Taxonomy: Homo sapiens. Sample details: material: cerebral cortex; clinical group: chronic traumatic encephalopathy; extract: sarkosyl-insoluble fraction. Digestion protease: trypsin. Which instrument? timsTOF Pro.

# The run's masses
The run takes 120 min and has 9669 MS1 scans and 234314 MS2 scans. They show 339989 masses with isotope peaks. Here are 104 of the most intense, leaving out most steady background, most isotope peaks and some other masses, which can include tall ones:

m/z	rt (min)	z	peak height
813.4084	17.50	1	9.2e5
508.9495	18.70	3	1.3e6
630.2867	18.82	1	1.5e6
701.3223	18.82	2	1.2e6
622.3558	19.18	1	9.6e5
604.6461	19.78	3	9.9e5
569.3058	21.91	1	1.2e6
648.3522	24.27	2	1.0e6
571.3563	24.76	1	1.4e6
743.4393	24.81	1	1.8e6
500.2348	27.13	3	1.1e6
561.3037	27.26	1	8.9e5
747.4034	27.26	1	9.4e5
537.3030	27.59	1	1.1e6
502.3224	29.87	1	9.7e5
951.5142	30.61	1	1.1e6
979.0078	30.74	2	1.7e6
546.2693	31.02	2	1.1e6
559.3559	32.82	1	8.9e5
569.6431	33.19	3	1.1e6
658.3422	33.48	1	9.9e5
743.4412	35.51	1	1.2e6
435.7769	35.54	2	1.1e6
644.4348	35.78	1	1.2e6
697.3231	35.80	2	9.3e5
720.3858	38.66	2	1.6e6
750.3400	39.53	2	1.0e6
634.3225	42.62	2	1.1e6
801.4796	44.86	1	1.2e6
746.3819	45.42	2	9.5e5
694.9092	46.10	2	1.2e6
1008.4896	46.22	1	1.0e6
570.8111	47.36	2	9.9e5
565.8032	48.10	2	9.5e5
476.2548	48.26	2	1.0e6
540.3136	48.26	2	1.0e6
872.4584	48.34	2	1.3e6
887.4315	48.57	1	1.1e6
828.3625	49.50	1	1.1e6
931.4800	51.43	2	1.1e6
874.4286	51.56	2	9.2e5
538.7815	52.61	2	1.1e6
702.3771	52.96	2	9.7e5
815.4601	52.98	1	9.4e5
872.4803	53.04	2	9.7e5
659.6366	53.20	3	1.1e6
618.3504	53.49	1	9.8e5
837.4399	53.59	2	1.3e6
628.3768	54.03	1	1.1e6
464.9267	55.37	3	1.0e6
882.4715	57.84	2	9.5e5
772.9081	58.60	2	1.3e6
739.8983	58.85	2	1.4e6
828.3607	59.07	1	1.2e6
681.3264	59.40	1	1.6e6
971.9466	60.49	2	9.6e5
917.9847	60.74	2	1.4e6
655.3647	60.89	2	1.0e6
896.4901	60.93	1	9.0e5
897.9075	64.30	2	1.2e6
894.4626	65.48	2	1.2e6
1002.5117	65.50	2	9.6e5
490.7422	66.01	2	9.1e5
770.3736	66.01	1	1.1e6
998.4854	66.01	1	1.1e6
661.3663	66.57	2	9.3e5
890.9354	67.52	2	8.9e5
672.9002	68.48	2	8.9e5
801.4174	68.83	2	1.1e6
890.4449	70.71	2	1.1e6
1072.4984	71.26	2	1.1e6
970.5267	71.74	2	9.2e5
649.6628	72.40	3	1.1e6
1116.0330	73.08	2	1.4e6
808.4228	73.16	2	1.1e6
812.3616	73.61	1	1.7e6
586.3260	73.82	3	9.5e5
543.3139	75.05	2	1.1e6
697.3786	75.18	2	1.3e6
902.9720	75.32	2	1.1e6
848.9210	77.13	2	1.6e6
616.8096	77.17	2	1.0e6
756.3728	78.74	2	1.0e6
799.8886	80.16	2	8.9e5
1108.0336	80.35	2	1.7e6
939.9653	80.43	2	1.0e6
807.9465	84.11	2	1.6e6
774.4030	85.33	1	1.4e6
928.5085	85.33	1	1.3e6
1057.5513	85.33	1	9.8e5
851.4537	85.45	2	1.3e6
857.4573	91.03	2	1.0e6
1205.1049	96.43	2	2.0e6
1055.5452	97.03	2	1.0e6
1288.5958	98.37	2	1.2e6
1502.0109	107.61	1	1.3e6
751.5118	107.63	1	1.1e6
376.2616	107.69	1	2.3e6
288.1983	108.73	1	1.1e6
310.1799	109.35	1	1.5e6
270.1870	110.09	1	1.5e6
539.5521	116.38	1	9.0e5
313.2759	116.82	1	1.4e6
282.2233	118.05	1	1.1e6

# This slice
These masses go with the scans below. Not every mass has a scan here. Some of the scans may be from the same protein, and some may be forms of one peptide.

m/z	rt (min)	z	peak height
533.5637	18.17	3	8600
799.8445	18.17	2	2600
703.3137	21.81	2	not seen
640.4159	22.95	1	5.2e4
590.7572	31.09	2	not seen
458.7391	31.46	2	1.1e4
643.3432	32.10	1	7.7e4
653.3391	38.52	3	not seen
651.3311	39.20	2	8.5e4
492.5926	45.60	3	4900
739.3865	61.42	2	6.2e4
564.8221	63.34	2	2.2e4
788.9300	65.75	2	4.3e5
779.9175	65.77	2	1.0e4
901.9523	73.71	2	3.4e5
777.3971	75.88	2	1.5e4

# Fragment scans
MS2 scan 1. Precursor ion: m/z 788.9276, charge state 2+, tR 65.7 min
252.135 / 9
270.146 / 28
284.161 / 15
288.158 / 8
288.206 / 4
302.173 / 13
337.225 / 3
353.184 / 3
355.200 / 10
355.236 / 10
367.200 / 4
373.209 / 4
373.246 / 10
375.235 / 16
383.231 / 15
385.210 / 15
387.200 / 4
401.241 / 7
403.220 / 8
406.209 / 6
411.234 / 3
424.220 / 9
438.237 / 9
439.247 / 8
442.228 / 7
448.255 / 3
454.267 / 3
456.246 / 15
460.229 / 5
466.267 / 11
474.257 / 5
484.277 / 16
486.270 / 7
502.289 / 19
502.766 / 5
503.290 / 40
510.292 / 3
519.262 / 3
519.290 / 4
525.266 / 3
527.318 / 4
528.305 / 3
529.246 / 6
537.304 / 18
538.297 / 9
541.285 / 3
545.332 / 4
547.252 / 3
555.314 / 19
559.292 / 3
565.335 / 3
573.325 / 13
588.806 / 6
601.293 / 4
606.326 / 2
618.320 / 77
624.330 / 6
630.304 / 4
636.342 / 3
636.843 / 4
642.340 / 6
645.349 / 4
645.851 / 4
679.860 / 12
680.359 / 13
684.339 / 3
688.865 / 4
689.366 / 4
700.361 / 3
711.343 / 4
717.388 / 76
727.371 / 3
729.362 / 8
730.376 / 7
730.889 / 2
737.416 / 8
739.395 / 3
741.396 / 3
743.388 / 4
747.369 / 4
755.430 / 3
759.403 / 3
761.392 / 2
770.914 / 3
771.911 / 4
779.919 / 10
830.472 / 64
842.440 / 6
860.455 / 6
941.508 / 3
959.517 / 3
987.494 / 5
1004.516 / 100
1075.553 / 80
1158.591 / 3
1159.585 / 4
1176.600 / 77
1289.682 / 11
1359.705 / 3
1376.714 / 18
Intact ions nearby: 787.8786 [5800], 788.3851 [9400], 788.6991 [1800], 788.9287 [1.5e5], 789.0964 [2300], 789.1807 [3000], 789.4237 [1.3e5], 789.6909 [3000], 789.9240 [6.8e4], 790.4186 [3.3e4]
Call: VTSLTAC(pam)LVDQSLR 99%
Protein: Thy-1 membrane glycoprotein (THY1, P04216)
Fragment annotation: 288.21 is y2, 375.24 is y3, 503.29 is y4, 618.32 is y5, 717.39 is y6, 830.47 is y7, 1004.52 is y8, 502.77 is y8++, 1075.55 is y9, 1176.60 is y10, 588.81 is y10++, 1289.68 is y11, 645.35 is y11++, 1376.71 is y12, 688.87 is y12++, 739.40 is y13++, 288.16 is b3, 401.24 is b4, 502.29 is b5, 573.33 is b6, 747.37 is b7, 860.46 is b8, 959.52 is b9, 486.27 is y4-NH3, 601.29 is y5-NH3, 700.36 is y6-NH3, 987.49 is y8-NH3, 1158.59 is y10-H2O, 1159.59 is y10-NH3, 636.34 is y11-H2O++, 636.84 is y11-NH3++, 1359.71 is y12-NH3, 679.86 is y12-H2O++, 680.36 is y12-NH3++, 730.38 is y13-H2O++, 730.89 is y13-NH3++, 270.15 is b3-H2O, 383.23 is b4-H2O, 484.28 is b5-H2O, 555.31 is b6-H2O, 729.36 is b7-H2O, 842.44 is b8-H2O, 941.51 is b9-H2O, 373.25 is a4, 545.33 is a6, 779.92 is prec-H2O++, 284.16 is internal-TSL-H2O, 302.17 is internal-TSL, 373.21 is internal-SLTA, 403.22 is internal-TSLT, 456.25 is internal-LVDQ, 645.85 is y11++ 13C, 689.37 is y12++ 13C

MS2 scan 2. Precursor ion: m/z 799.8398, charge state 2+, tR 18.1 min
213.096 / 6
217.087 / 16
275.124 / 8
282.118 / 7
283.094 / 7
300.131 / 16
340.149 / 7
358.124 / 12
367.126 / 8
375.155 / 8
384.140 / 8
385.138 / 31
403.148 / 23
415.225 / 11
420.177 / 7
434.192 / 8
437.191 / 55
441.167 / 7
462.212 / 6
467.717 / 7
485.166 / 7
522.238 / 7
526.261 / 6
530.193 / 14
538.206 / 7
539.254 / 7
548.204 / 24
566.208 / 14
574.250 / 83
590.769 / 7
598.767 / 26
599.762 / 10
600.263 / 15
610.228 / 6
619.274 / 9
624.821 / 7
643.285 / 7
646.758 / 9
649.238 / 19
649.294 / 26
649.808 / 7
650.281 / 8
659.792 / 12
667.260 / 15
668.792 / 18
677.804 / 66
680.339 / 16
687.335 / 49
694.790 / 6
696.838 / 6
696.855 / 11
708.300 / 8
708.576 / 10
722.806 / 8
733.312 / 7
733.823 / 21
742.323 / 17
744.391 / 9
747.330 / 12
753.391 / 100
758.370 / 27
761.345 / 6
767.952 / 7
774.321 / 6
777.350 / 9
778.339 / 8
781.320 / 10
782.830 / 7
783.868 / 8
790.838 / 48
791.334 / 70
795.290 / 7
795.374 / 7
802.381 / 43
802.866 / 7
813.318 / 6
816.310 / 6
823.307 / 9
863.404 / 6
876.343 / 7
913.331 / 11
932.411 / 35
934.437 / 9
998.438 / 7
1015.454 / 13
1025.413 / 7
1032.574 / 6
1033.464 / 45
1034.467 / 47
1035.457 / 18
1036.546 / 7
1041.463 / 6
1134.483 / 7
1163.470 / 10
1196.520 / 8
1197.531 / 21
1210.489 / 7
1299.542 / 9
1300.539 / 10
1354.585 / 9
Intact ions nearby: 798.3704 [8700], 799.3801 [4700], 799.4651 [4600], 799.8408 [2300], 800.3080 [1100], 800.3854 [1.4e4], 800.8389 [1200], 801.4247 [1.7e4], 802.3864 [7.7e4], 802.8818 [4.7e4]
Call: DEGTYTC(pam)ALHHSGH 99%
Protein: Thy-1 membrane glycoprotein (THY1, P04216)
Fragment annotation: 213.10 is y2, 300.13 is y3, 437.19 is y4, 574.25 is y5, 687.34 is y6, 758.37 is y7, 932.41 is y8, 1033.46 is y9, 1196.52 is y10, 598.77 is y10++, 649.29 is y11++, 1354.59 is y12, 677.80 is y12++, 742.32 is y13++, 403.15 is b4, 566.21 is b5, 667.26 is b6, 1025.41 is b9, 1299.54 is b11, 650.28 is b11++, 282.12 is y3-H2O, 1015.45 is y9-H2O, 668.79 is y12-H2O++, 733.31 is y13-H2O++, 385.14 is b4-H2O, 548.20 is b5-H2O, 649.24 is b6-H2O, 823.31 is b7-H2O, 790.84 is prec-H2O++, 791.33 is prec-NH3++, 275.12 is internal-HH, 1034.47 is y9 13C, 1300.54 is b11 13C

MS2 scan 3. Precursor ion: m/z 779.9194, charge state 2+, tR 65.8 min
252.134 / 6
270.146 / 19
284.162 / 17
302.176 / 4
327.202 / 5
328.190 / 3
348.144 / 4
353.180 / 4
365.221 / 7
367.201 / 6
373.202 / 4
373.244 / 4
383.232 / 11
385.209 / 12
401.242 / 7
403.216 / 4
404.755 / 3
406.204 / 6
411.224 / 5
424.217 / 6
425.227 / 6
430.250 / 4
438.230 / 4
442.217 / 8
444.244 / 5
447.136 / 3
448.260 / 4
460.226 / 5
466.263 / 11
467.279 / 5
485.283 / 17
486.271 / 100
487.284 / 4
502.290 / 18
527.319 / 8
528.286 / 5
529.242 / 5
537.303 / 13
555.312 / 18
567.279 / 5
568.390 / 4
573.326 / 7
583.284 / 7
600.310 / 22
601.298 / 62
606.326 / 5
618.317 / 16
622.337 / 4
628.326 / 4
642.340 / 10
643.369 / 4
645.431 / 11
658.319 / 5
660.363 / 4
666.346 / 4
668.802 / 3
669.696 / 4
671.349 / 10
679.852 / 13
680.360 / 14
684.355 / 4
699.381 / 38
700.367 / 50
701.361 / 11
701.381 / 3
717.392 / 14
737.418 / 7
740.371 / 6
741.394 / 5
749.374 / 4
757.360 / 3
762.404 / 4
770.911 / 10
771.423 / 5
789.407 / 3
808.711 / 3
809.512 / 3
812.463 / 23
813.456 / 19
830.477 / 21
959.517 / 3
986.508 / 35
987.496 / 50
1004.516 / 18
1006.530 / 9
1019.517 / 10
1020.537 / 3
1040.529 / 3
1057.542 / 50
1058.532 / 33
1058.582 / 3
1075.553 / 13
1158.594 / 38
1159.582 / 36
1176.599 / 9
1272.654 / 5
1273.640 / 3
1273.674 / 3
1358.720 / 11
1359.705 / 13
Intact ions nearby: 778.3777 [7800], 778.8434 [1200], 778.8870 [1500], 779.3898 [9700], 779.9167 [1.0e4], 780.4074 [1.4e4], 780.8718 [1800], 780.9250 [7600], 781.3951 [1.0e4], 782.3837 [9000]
Call: unassigned

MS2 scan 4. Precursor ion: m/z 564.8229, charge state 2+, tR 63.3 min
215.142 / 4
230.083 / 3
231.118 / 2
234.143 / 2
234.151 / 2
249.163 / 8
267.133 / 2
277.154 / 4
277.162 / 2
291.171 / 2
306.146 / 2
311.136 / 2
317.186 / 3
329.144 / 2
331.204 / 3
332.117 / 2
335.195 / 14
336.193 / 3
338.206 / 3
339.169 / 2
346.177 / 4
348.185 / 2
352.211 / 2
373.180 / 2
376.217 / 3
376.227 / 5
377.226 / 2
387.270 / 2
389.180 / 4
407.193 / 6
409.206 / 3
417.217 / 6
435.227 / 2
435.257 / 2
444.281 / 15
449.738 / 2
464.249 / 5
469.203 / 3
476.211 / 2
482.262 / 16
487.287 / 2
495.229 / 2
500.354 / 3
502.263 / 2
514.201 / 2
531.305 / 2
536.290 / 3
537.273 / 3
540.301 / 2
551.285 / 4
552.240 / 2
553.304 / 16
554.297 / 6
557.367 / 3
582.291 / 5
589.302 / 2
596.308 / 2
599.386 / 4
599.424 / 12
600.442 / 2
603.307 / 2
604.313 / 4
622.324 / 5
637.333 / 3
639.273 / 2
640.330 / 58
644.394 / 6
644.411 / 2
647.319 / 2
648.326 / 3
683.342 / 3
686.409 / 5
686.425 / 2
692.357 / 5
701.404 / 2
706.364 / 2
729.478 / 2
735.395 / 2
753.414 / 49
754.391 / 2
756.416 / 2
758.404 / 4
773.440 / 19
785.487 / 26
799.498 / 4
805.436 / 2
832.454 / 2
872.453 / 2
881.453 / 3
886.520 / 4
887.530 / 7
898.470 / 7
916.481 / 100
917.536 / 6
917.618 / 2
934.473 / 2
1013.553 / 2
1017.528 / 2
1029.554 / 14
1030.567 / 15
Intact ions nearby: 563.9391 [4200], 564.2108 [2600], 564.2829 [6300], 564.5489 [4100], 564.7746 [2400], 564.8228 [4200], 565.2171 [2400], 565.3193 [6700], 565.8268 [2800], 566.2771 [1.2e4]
Call: VLYLSAFTSK 99%
Protein: Thy-1 membrane glycoprotein (THY1, P04216)
Fragment annotation: 234.14 is y2, 335.20 is y3, 482.26 is y4, 553.30 is y5, 277.15 is y5++, 640.33 is y6, 753.41 is y7, 916.48 is y8, 1029.55 is y9, 376.23 is b3, 317.19 is y3-H2O, 464.25 is y4-H2O, 622.32 is y6-H2O, 735.40 is y7-H2O, 898.47 is y8-H2O, 449.74 is y8-H2O++, 306.15 is internal-SAF, 407.19 is internal-SAFT, 435.23 is internal-YLSA

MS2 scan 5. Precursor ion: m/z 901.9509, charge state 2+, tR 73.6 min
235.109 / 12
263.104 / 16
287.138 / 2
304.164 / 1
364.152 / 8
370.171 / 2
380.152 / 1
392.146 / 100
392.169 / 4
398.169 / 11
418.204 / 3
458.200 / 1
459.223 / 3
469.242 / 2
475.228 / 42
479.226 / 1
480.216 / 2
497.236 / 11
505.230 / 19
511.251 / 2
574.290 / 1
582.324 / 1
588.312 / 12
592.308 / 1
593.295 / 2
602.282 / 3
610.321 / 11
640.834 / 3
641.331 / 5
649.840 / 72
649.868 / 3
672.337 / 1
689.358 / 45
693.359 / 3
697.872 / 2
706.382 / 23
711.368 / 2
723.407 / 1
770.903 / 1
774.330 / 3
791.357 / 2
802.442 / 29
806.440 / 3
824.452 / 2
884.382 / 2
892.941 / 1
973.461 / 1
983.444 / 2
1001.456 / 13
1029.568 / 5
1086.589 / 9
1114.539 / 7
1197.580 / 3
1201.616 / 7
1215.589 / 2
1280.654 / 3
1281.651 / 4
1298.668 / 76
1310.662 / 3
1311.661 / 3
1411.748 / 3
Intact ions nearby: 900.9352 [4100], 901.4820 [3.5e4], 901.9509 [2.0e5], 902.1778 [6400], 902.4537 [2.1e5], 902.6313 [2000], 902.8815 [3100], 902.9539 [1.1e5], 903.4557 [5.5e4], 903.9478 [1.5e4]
Call: FDELATENHC(pam)RRIK 60%; alternatively other 40%
Protein: Adenylate cyclase type 1 (ADCY1, Q08828), if the peptide is right
Fragment annotation: 1298.67 is y10, 649.84 is y10++, 1411.75 is y11, 706.38 is y11++, 770.90 is y12++, 263.10 is b2, 392.15 is b3, 505.23 is b4, 1280.65 is y10-H2O, 1281.65 is y10-NH3, 640.83 is y10-H2O++, 641.33 is y10-NH3++, 697.87 is y11-NH3++, 235.11 is a2, 364.15 is a3, 892.94 is prec-H2O++

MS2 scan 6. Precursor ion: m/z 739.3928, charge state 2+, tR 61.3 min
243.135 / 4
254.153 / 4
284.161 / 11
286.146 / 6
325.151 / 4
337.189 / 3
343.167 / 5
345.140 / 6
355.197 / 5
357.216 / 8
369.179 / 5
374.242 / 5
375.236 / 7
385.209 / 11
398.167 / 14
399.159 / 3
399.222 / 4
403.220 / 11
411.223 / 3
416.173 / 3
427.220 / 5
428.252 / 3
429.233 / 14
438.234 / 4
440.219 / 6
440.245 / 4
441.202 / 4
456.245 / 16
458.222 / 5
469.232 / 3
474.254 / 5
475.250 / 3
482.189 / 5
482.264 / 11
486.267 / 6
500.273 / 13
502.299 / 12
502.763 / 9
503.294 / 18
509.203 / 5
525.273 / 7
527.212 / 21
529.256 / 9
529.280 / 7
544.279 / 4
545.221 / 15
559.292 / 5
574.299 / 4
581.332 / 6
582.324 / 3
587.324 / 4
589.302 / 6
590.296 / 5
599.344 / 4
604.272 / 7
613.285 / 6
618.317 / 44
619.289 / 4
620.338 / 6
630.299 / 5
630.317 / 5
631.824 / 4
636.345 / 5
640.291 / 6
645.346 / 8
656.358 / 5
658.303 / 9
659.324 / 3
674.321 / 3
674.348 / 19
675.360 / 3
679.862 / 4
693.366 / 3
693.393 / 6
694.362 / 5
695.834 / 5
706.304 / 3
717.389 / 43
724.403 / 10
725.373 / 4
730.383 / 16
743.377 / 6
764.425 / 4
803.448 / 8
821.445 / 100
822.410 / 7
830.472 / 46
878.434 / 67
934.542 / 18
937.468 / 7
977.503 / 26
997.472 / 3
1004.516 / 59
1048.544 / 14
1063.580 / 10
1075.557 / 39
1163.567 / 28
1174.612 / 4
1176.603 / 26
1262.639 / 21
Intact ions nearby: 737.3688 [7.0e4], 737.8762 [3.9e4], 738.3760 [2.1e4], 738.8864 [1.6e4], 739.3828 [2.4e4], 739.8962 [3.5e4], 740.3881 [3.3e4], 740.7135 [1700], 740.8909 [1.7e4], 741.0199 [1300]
Relative to scan 1, the neutral mass is about 99.07 Da lighter. The peaks in common include that scan's y5, y6, y7, y8, y8++, y9, y10 and y11++. Moved by the same mass: that scan's b5 to 403.22 (b4 here), b6 to 474.25 (b5 here).
Call: TSLTAC(pam)LVDQSLR 99%
Protein: Thy-1 membrane glycoprotein (THY1, P04216)
Fragment annotation: 375.24 is y3, 503.29 is y4, 618.32 is y5, 717.39 is y6, 830.47 is y7, 1004.52 is y8, 502.76 is y8++, 1075.56 is y9, 1176.60 is y10, 645.35 is y11++, 403.22 is b4, 474.25 is b5, 486.27 is y4-NH3, 529.28 is y9-H2O++, 636.35 is y11-H2O++, 679.86 is y12-H2O++, 284.16 is b3-H2O, 385.21 is b4-H2O, 456.25 is b5-H2O, 630.30 is b6-H2O, 743.38 is b7-H2O, 730.38 is prec-H2O++

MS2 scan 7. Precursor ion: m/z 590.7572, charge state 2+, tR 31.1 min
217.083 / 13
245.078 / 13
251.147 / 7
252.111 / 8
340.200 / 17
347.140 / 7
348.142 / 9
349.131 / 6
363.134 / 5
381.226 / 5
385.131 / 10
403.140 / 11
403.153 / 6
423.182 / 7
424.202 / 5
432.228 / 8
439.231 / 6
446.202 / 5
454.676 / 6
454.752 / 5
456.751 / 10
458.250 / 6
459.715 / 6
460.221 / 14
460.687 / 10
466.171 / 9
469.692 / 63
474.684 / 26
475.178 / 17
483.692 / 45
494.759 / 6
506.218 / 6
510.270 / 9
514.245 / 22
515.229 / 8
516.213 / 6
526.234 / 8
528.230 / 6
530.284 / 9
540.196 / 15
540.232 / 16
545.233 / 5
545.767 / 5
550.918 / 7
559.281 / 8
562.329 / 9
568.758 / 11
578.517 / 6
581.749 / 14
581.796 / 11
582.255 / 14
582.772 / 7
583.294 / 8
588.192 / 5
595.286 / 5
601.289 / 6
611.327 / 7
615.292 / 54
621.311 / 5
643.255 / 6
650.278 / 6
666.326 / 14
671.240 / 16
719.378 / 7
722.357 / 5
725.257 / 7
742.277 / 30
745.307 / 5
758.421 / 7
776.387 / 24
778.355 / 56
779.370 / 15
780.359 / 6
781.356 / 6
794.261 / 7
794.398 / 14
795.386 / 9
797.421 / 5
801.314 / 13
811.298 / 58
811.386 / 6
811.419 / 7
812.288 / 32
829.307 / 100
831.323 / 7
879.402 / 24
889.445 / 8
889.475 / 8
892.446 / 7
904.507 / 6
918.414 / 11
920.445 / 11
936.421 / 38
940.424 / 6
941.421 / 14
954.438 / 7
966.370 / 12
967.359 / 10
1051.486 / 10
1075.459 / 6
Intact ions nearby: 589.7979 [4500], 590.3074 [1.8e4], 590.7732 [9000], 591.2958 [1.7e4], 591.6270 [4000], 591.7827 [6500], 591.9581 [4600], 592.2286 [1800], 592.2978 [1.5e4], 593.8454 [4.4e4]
Against scan 2, the neutral mass is about 418.17 Da lighter. Recurring here: scan 2's b4. Moved by the same mass: scan 2's y7 to 340.20 (y3 here), y8 to 514.25 (y4 here), y9 to 615.29 (y5 here), y10 to 778.36 (y6 here), y12 to 936.42 (y8 here).
Call: DEGTYTC(pam)ALH 99%
Protein: Thy-1 membrane glycoprotein (THY1, P04216)
Fragment annotation: 340.20 is y3, 514.25 is y4, 615.29 is y5, 778.36 is y6, 879.40 is y7, 936.42 is y8, 245.08 is b2, 403.14 is b4, 918.41 is y8-H2O, 459.72 is y8-H2O++, 385.13 is b4-H2O, 217.08 is a2, 581.75 is prec-H2O++, 347.14 is internal-TC(pam)A, 460.22 is internal-TC(pam)AL, 582.26 is prec-H2O++ 13C

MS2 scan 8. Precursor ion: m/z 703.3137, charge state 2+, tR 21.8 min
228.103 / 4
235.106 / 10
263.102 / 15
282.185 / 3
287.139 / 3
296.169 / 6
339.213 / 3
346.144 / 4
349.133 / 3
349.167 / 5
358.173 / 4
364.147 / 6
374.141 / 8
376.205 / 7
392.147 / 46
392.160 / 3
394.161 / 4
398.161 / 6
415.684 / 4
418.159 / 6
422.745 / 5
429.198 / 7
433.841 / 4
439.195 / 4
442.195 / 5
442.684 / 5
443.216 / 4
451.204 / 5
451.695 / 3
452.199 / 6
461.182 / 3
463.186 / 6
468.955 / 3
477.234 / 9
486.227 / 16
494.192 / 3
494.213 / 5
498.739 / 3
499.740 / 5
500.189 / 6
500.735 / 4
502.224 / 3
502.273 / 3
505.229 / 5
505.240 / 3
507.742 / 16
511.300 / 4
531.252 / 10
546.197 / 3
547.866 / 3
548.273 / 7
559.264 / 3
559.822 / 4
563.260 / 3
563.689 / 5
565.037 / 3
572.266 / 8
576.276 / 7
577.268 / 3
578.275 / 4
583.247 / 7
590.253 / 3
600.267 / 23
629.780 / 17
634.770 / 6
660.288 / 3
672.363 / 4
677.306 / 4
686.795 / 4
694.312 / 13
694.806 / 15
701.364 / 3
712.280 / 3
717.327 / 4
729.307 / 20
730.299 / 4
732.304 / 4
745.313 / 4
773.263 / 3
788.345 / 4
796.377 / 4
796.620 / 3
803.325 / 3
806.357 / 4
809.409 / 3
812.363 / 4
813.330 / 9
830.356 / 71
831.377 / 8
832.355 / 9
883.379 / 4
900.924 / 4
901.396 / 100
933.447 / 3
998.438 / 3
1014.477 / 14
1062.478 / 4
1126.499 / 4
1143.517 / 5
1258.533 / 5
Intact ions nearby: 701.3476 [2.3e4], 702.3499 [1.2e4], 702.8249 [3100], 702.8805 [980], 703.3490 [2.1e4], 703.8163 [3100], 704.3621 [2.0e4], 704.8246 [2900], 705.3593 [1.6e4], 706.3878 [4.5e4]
Call: FDELATENHC(pam)R 99%
Protein: Adenylate cyclase type 1 (ADCY1, Q08828)
Fragment annotation: 349.17 is y2, 486.23 is y3, 600.27 is y4, 729.31 is y5, 830.36 is y6, 415.68 is y6++, 901.40 is y7, 451.20 is y7++, 1014.48 is y8, 507.74 is y8++, 1143.52 is y9, 572.27 is y9++, 1258.53 is y10, 629.78 is y10++, 263.10 is b2, 392.15 is b3, 505.23 is b4, 576.28 is b5, 677.31 is b6, 806.36 is b7, 583.25 is y4-NH3, 712.28 is y5-NH3, 813.33 is y6-NH3, 883.38 is y7-H2O, 442.20 is y7-H2O++, 442.68 is y7-NH3++, 498.74 is y8-H2O++, 1126.50 is y9-NH3, 563.26 is y9-H2O++, 374.14 is b3-H2O, 788.35 is b7-H2O, 235.11 is a2, 364.15 is a3, 477.23 is a4, 548.27 is a5, 694.31 is prec-H2O++, 694.81 is prec-NH3++, 429.20 is internal-DELA

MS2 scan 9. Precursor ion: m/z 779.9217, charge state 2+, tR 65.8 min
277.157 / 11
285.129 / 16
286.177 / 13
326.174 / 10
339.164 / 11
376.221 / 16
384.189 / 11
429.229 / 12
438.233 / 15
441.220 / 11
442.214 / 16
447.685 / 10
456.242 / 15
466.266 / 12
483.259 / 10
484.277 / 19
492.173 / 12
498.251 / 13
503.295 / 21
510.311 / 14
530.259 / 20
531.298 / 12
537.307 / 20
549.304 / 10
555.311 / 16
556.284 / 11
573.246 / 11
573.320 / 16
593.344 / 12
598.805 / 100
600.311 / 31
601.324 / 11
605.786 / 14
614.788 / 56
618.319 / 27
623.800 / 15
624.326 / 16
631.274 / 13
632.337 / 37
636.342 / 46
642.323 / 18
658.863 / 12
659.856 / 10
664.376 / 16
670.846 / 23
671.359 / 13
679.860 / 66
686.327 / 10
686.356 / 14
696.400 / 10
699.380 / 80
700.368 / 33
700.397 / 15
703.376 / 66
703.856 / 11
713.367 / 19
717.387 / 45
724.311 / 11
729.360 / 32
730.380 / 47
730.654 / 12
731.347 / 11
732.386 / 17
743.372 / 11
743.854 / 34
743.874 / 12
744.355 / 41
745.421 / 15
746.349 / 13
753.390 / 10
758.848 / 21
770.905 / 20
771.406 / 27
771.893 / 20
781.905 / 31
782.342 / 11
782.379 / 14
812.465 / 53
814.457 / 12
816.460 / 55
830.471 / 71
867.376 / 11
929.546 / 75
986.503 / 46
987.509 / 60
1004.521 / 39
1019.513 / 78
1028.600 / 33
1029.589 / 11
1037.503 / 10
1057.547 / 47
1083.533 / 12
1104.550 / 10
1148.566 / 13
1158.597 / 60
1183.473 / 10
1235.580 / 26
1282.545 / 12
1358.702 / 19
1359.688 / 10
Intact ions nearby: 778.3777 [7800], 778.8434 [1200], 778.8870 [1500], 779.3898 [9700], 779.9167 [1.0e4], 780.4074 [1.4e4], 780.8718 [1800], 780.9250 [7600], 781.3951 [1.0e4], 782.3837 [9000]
Compared with scan 1, the neutral mass is about 18.01 Da lighter. Shared peaks include that scan's y4, y5, y6, y7 and y8. Shifted by that mass, divided by the ion's charge: that scan's b5 to 484.28, b6 to 555.31, b7 to 729.36, y10 to 1158.60, y11++ to 636.34.
Call: VTSLT(-h2o)AC(pam)LVDQSLR 60%; alternatively VTSLTAC(pam)LVD(-h2o)QSLR 15%; alternatively other 25%
The site of the modification is ambiguous.
Protein: Thy-1 membrane glycoprotein (THY1, P04216), if the peptide is right
Fragment annotation (first sequence): 503.30 is y4, 618.32 is y5, 717.39 is y6, 830.47 is y7, 1004.52 is y8, 1158.60 is y10, 636.34 is y11++, 1358.70 is y12, 679.86 is y12++, 730.38 is y13++, 484.28 is b5, 555.31 is b6, 729.36 is b7, 600.31 is y5-H2O, 699.38 is y6-H2O, 700.37 is y6-NH3, 812.47 is y7-H2O, 986.50 is y8-H2O, 1057.55 is y9-H2O, 670.85 is y12-H2O++, 466.27 is b5-H2O, 537.31 is b6-H2O, 770.91 is prec-H2O++, 771.41 is prec-NH3++, 442.21 is internal-LT(-h2o)AC(pam), 456.24 is internal-LVDQ

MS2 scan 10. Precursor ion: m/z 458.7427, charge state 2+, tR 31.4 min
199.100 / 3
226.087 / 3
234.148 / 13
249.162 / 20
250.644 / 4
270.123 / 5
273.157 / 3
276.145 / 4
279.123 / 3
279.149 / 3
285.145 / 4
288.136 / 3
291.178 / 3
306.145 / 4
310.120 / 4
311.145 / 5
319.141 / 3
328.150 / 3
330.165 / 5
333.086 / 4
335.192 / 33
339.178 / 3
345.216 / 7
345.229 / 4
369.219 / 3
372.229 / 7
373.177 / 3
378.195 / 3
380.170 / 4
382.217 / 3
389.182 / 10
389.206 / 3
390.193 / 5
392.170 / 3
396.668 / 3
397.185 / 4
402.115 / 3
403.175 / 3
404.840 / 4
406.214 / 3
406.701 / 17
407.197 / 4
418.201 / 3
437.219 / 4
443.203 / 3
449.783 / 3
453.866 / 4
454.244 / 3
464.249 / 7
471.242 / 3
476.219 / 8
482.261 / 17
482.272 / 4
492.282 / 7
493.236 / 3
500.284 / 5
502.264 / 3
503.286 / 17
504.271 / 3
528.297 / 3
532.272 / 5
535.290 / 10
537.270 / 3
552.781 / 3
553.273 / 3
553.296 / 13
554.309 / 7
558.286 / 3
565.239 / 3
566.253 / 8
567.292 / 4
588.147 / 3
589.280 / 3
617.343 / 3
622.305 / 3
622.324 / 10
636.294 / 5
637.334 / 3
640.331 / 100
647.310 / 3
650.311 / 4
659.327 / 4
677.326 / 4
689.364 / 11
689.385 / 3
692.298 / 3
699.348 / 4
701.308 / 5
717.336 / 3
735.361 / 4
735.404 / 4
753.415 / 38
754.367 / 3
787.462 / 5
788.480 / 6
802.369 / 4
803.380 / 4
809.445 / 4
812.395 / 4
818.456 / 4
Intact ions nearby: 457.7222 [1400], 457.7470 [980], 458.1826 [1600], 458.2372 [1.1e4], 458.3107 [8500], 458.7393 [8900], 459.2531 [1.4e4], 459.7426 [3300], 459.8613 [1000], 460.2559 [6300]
Compared with scan 4, this peptide measures about 212.16 Da lighter. The peaks in common include scan 4's y2, y3, y4, y5, y6 and y7.
Call: YLSAFTSK 99%
Protein: Thy-1 membrane glycoprotein (THY1, P04216)
Fragment annotation: 234.15 is y2, 335.19 is y3, 482.26 is y4, 553.30 is y5, 640.33 is y6, 753.42 is y7, 464.25 is y4-H2O, 535.29 is y5-H2O, 622.32 is y6-H2O, 735.40 is y7-H2O, 249.16 is a2, 288.14 is internal-SAF-H2O, 306.15 is internal-SAF

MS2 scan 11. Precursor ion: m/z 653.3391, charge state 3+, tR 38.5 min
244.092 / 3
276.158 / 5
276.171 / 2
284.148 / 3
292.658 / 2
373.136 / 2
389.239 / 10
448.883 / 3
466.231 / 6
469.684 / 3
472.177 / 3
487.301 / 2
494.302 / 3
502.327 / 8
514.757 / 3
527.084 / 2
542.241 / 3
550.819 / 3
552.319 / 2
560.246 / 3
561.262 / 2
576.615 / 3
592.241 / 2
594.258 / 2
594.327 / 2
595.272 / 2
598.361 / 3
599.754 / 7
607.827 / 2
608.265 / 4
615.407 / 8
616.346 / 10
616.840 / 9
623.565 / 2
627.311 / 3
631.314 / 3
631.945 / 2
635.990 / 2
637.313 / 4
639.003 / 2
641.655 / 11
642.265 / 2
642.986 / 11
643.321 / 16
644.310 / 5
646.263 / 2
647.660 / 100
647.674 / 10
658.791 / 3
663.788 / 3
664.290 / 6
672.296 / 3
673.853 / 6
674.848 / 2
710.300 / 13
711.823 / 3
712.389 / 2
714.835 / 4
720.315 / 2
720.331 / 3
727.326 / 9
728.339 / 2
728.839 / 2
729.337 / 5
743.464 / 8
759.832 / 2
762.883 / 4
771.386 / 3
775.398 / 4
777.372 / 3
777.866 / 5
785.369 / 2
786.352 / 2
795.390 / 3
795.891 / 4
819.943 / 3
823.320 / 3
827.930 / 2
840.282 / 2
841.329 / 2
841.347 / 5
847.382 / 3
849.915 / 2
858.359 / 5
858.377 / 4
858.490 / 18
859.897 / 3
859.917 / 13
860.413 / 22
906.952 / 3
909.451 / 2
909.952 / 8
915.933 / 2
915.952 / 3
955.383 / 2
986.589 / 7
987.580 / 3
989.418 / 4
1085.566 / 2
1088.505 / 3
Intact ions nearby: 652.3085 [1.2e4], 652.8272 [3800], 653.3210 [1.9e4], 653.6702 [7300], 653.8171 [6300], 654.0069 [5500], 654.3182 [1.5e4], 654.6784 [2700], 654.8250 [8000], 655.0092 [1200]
Call: FLYC(pam)C(pam)EKWIQLLEK 75%; alternatively FLYC(pam)C(pam)EKWQILLEK 5%; alternatively other 20%
These differ by one swap of neighbours.
Protein: Nesprin-2 (SYNE2, Q8WXH0), if the peptide is right
Fragment annotation (first sequence): 276.16 is y2, 389.24 is y3, 502.33 is y4, 743.46 is y6, 608.27 is b8++, 728.84 is b10++, 785.37 is b11++, 599.75 is b8-NH3++, 720.33 is b10-NH3++, 647.66 is prec-NH3+++

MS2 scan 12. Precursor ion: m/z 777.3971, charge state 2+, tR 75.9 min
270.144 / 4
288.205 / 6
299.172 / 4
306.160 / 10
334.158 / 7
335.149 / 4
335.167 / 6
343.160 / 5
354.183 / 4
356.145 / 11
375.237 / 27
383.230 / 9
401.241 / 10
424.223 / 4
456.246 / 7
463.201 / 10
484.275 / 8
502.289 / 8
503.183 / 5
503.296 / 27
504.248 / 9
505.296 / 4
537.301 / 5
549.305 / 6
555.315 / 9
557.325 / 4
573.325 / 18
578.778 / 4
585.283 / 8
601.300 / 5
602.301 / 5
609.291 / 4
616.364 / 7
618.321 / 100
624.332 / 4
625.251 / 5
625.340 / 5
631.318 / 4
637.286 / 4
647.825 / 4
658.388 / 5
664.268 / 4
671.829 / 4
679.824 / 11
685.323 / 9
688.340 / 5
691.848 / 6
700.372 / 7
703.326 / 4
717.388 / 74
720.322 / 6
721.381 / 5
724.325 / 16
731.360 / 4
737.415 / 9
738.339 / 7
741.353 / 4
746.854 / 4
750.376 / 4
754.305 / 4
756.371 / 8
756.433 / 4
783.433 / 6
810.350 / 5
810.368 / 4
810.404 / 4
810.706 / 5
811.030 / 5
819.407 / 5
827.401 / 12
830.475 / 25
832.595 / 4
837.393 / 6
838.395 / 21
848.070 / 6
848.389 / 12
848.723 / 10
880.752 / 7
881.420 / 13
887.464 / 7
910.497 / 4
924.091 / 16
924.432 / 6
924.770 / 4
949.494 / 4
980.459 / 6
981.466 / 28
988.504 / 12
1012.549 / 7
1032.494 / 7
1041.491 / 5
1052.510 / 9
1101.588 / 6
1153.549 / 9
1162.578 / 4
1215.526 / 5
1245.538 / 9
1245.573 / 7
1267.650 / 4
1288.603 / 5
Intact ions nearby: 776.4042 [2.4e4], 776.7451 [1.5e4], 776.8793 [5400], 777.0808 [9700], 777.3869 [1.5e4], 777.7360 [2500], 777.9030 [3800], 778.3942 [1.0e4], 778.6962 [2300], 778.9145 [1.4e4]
Against scan 1, the neutral mass is about 23.06 Da lighter. Shared peaks include that scan's b5, b6, y2, y3, y4, y5, y6 and y7. Shifted by that mass: scan 1's b7 to 724.33, b8 to 837.39, y8 to 981.47, y9 to 1052.51, y10 to 1153.55.
Call: VTSLTAC(triox)LVDQSLR 90%
Protein: Thy-1 membrane glycoprotein (THY1, P04216)
Fragment annotation: 288.21 is y2, 375.24 is y3, 503.30 is y4, 618.32 is y5, 717.39 is y6, 830.48 is y7, 981.47 is y8, 1052.51 is y9, 1153.55 is y10, 401.24 is b4, 502.29 is b5, 573.33 is b6, 724.33 is b7, 837.39 is b8, 601.30 is y5-NH3, 700.37 is y6-NH3, 270.14 is b3-H2O, 383.23 is b4-H2O, 484.28 is b5-H2O, 555.32 is b6-H2O, 819.41 is b8-H2O, 343.16 is internal-VDQ, 456.25 is internal-LVDQ

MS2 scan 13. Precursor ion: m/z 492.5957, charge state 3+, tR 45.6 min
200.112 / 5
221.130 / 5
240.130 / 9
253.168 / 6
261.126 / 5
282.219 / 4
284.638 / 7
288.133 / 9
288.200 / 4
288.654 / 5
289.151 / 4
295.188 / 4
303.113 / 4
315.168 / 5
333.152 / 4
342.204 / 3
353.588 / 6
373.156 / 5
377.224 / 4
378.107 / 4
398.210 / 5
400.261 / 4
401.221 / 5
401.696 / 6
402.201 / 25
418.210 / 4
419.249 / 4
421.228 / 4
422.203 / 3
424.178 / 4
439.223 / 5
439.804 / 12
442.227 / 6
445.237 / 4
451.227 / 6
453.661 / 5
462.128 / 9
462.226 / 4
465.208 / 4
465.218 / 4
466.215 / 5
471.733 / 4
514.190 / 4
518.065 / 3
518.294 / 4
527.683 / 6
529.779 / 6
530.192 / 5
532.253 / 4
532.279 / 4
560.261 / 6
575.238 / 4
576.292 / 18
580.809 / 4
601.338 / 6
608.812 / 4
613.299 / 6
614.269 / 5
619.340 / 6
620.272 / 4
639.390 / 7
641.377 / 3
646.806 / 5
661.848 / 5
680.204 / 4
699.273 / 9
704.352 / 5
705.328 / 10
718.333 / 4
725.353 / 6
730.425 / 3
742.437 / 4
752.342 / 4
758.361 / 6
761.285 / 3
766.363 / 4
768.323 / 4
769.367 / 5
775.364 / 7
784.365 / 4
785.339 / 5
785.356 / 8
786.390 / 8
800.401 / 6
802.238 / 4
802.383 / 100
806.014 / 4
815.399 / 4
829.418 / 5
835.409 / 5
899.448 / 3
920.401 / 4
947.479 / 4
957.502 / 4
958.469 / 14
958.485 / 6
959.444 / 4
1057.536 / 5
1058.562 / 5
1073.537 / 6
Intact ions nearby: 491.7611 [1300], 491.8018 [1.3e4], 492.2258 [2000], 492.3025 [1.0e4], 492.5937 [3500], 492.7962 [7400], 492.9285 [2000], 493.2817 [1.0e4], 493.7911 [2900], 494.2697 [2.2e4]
Call: LFGTVGVPEHTYR 99%
Protein: Thy-1 membrane glycoprotein (THY1, P04216)
Fragment annotation: 439.22 is y3, 576.29 is y4, 705.33 is y5, 802.38 is y6, 401.70 is y6++, 451.23 is y7++, 958.47 is y8, 1057.54 is y9, 518.29 is b5, 422.20 is y3-NH3, 784.37 is y6-H2O, 785.36 is y6-NH3, 442.23 is y7-H2O++, 401.22 is b4-H2O, 465.21 is internal-PEHT

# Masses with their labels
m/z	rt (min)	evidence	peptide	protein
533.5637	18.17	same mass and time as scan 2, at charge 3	DEGTYTC(pam)ALHHSGH	THY1
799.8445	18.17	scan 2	DEGTYTC(pam)ALHHSGH	THY1
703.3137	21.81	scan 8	FDELATENHC(pam)R	ADCY1
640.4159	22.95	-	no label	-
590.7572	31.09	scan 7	DEGTYTC(pam)ALH	THY1
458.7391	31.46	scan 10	YLSAFTSK	THY1
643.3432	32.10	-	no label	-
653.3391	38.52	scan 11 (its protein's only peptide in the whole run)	FLYC(pam)C(pam)EKWIQLLEK (uncertain)	SYNE2, if the peptide is right (rests on one peptide)
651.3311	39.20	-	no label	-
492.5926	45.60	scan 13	LFGTVGVPEHTYR	THY1
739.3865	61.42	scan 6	TSLTAC(pam)LVDQSLR	THY1
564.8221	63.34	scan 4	VLYLSAFTSK	THY1
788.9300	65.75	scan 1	VTSLTAC(pam)LVDQSLR	THY1
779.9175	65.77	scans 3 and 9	VTSLT(-h2o)AC(pam)LVDQSLR (uncertain)	THY1, if the peptide is right
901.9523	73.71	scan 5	FDELATENHC(pam)RRIK (uncertain)	ADCY1, if the peptide is right
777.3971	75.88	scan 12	VTSLTAC(triox)LVDQSLR	THY1

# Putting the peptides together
- Scans 1, 2, 4, 6, 7, 10, 12 and 13: 7 peptides of Thy-1 membrane glycoprotein (THY1, P04216). These scans cover residues 22-35, 63-75 and 88-111 of its 161 residues. Scan 9 may belong here too.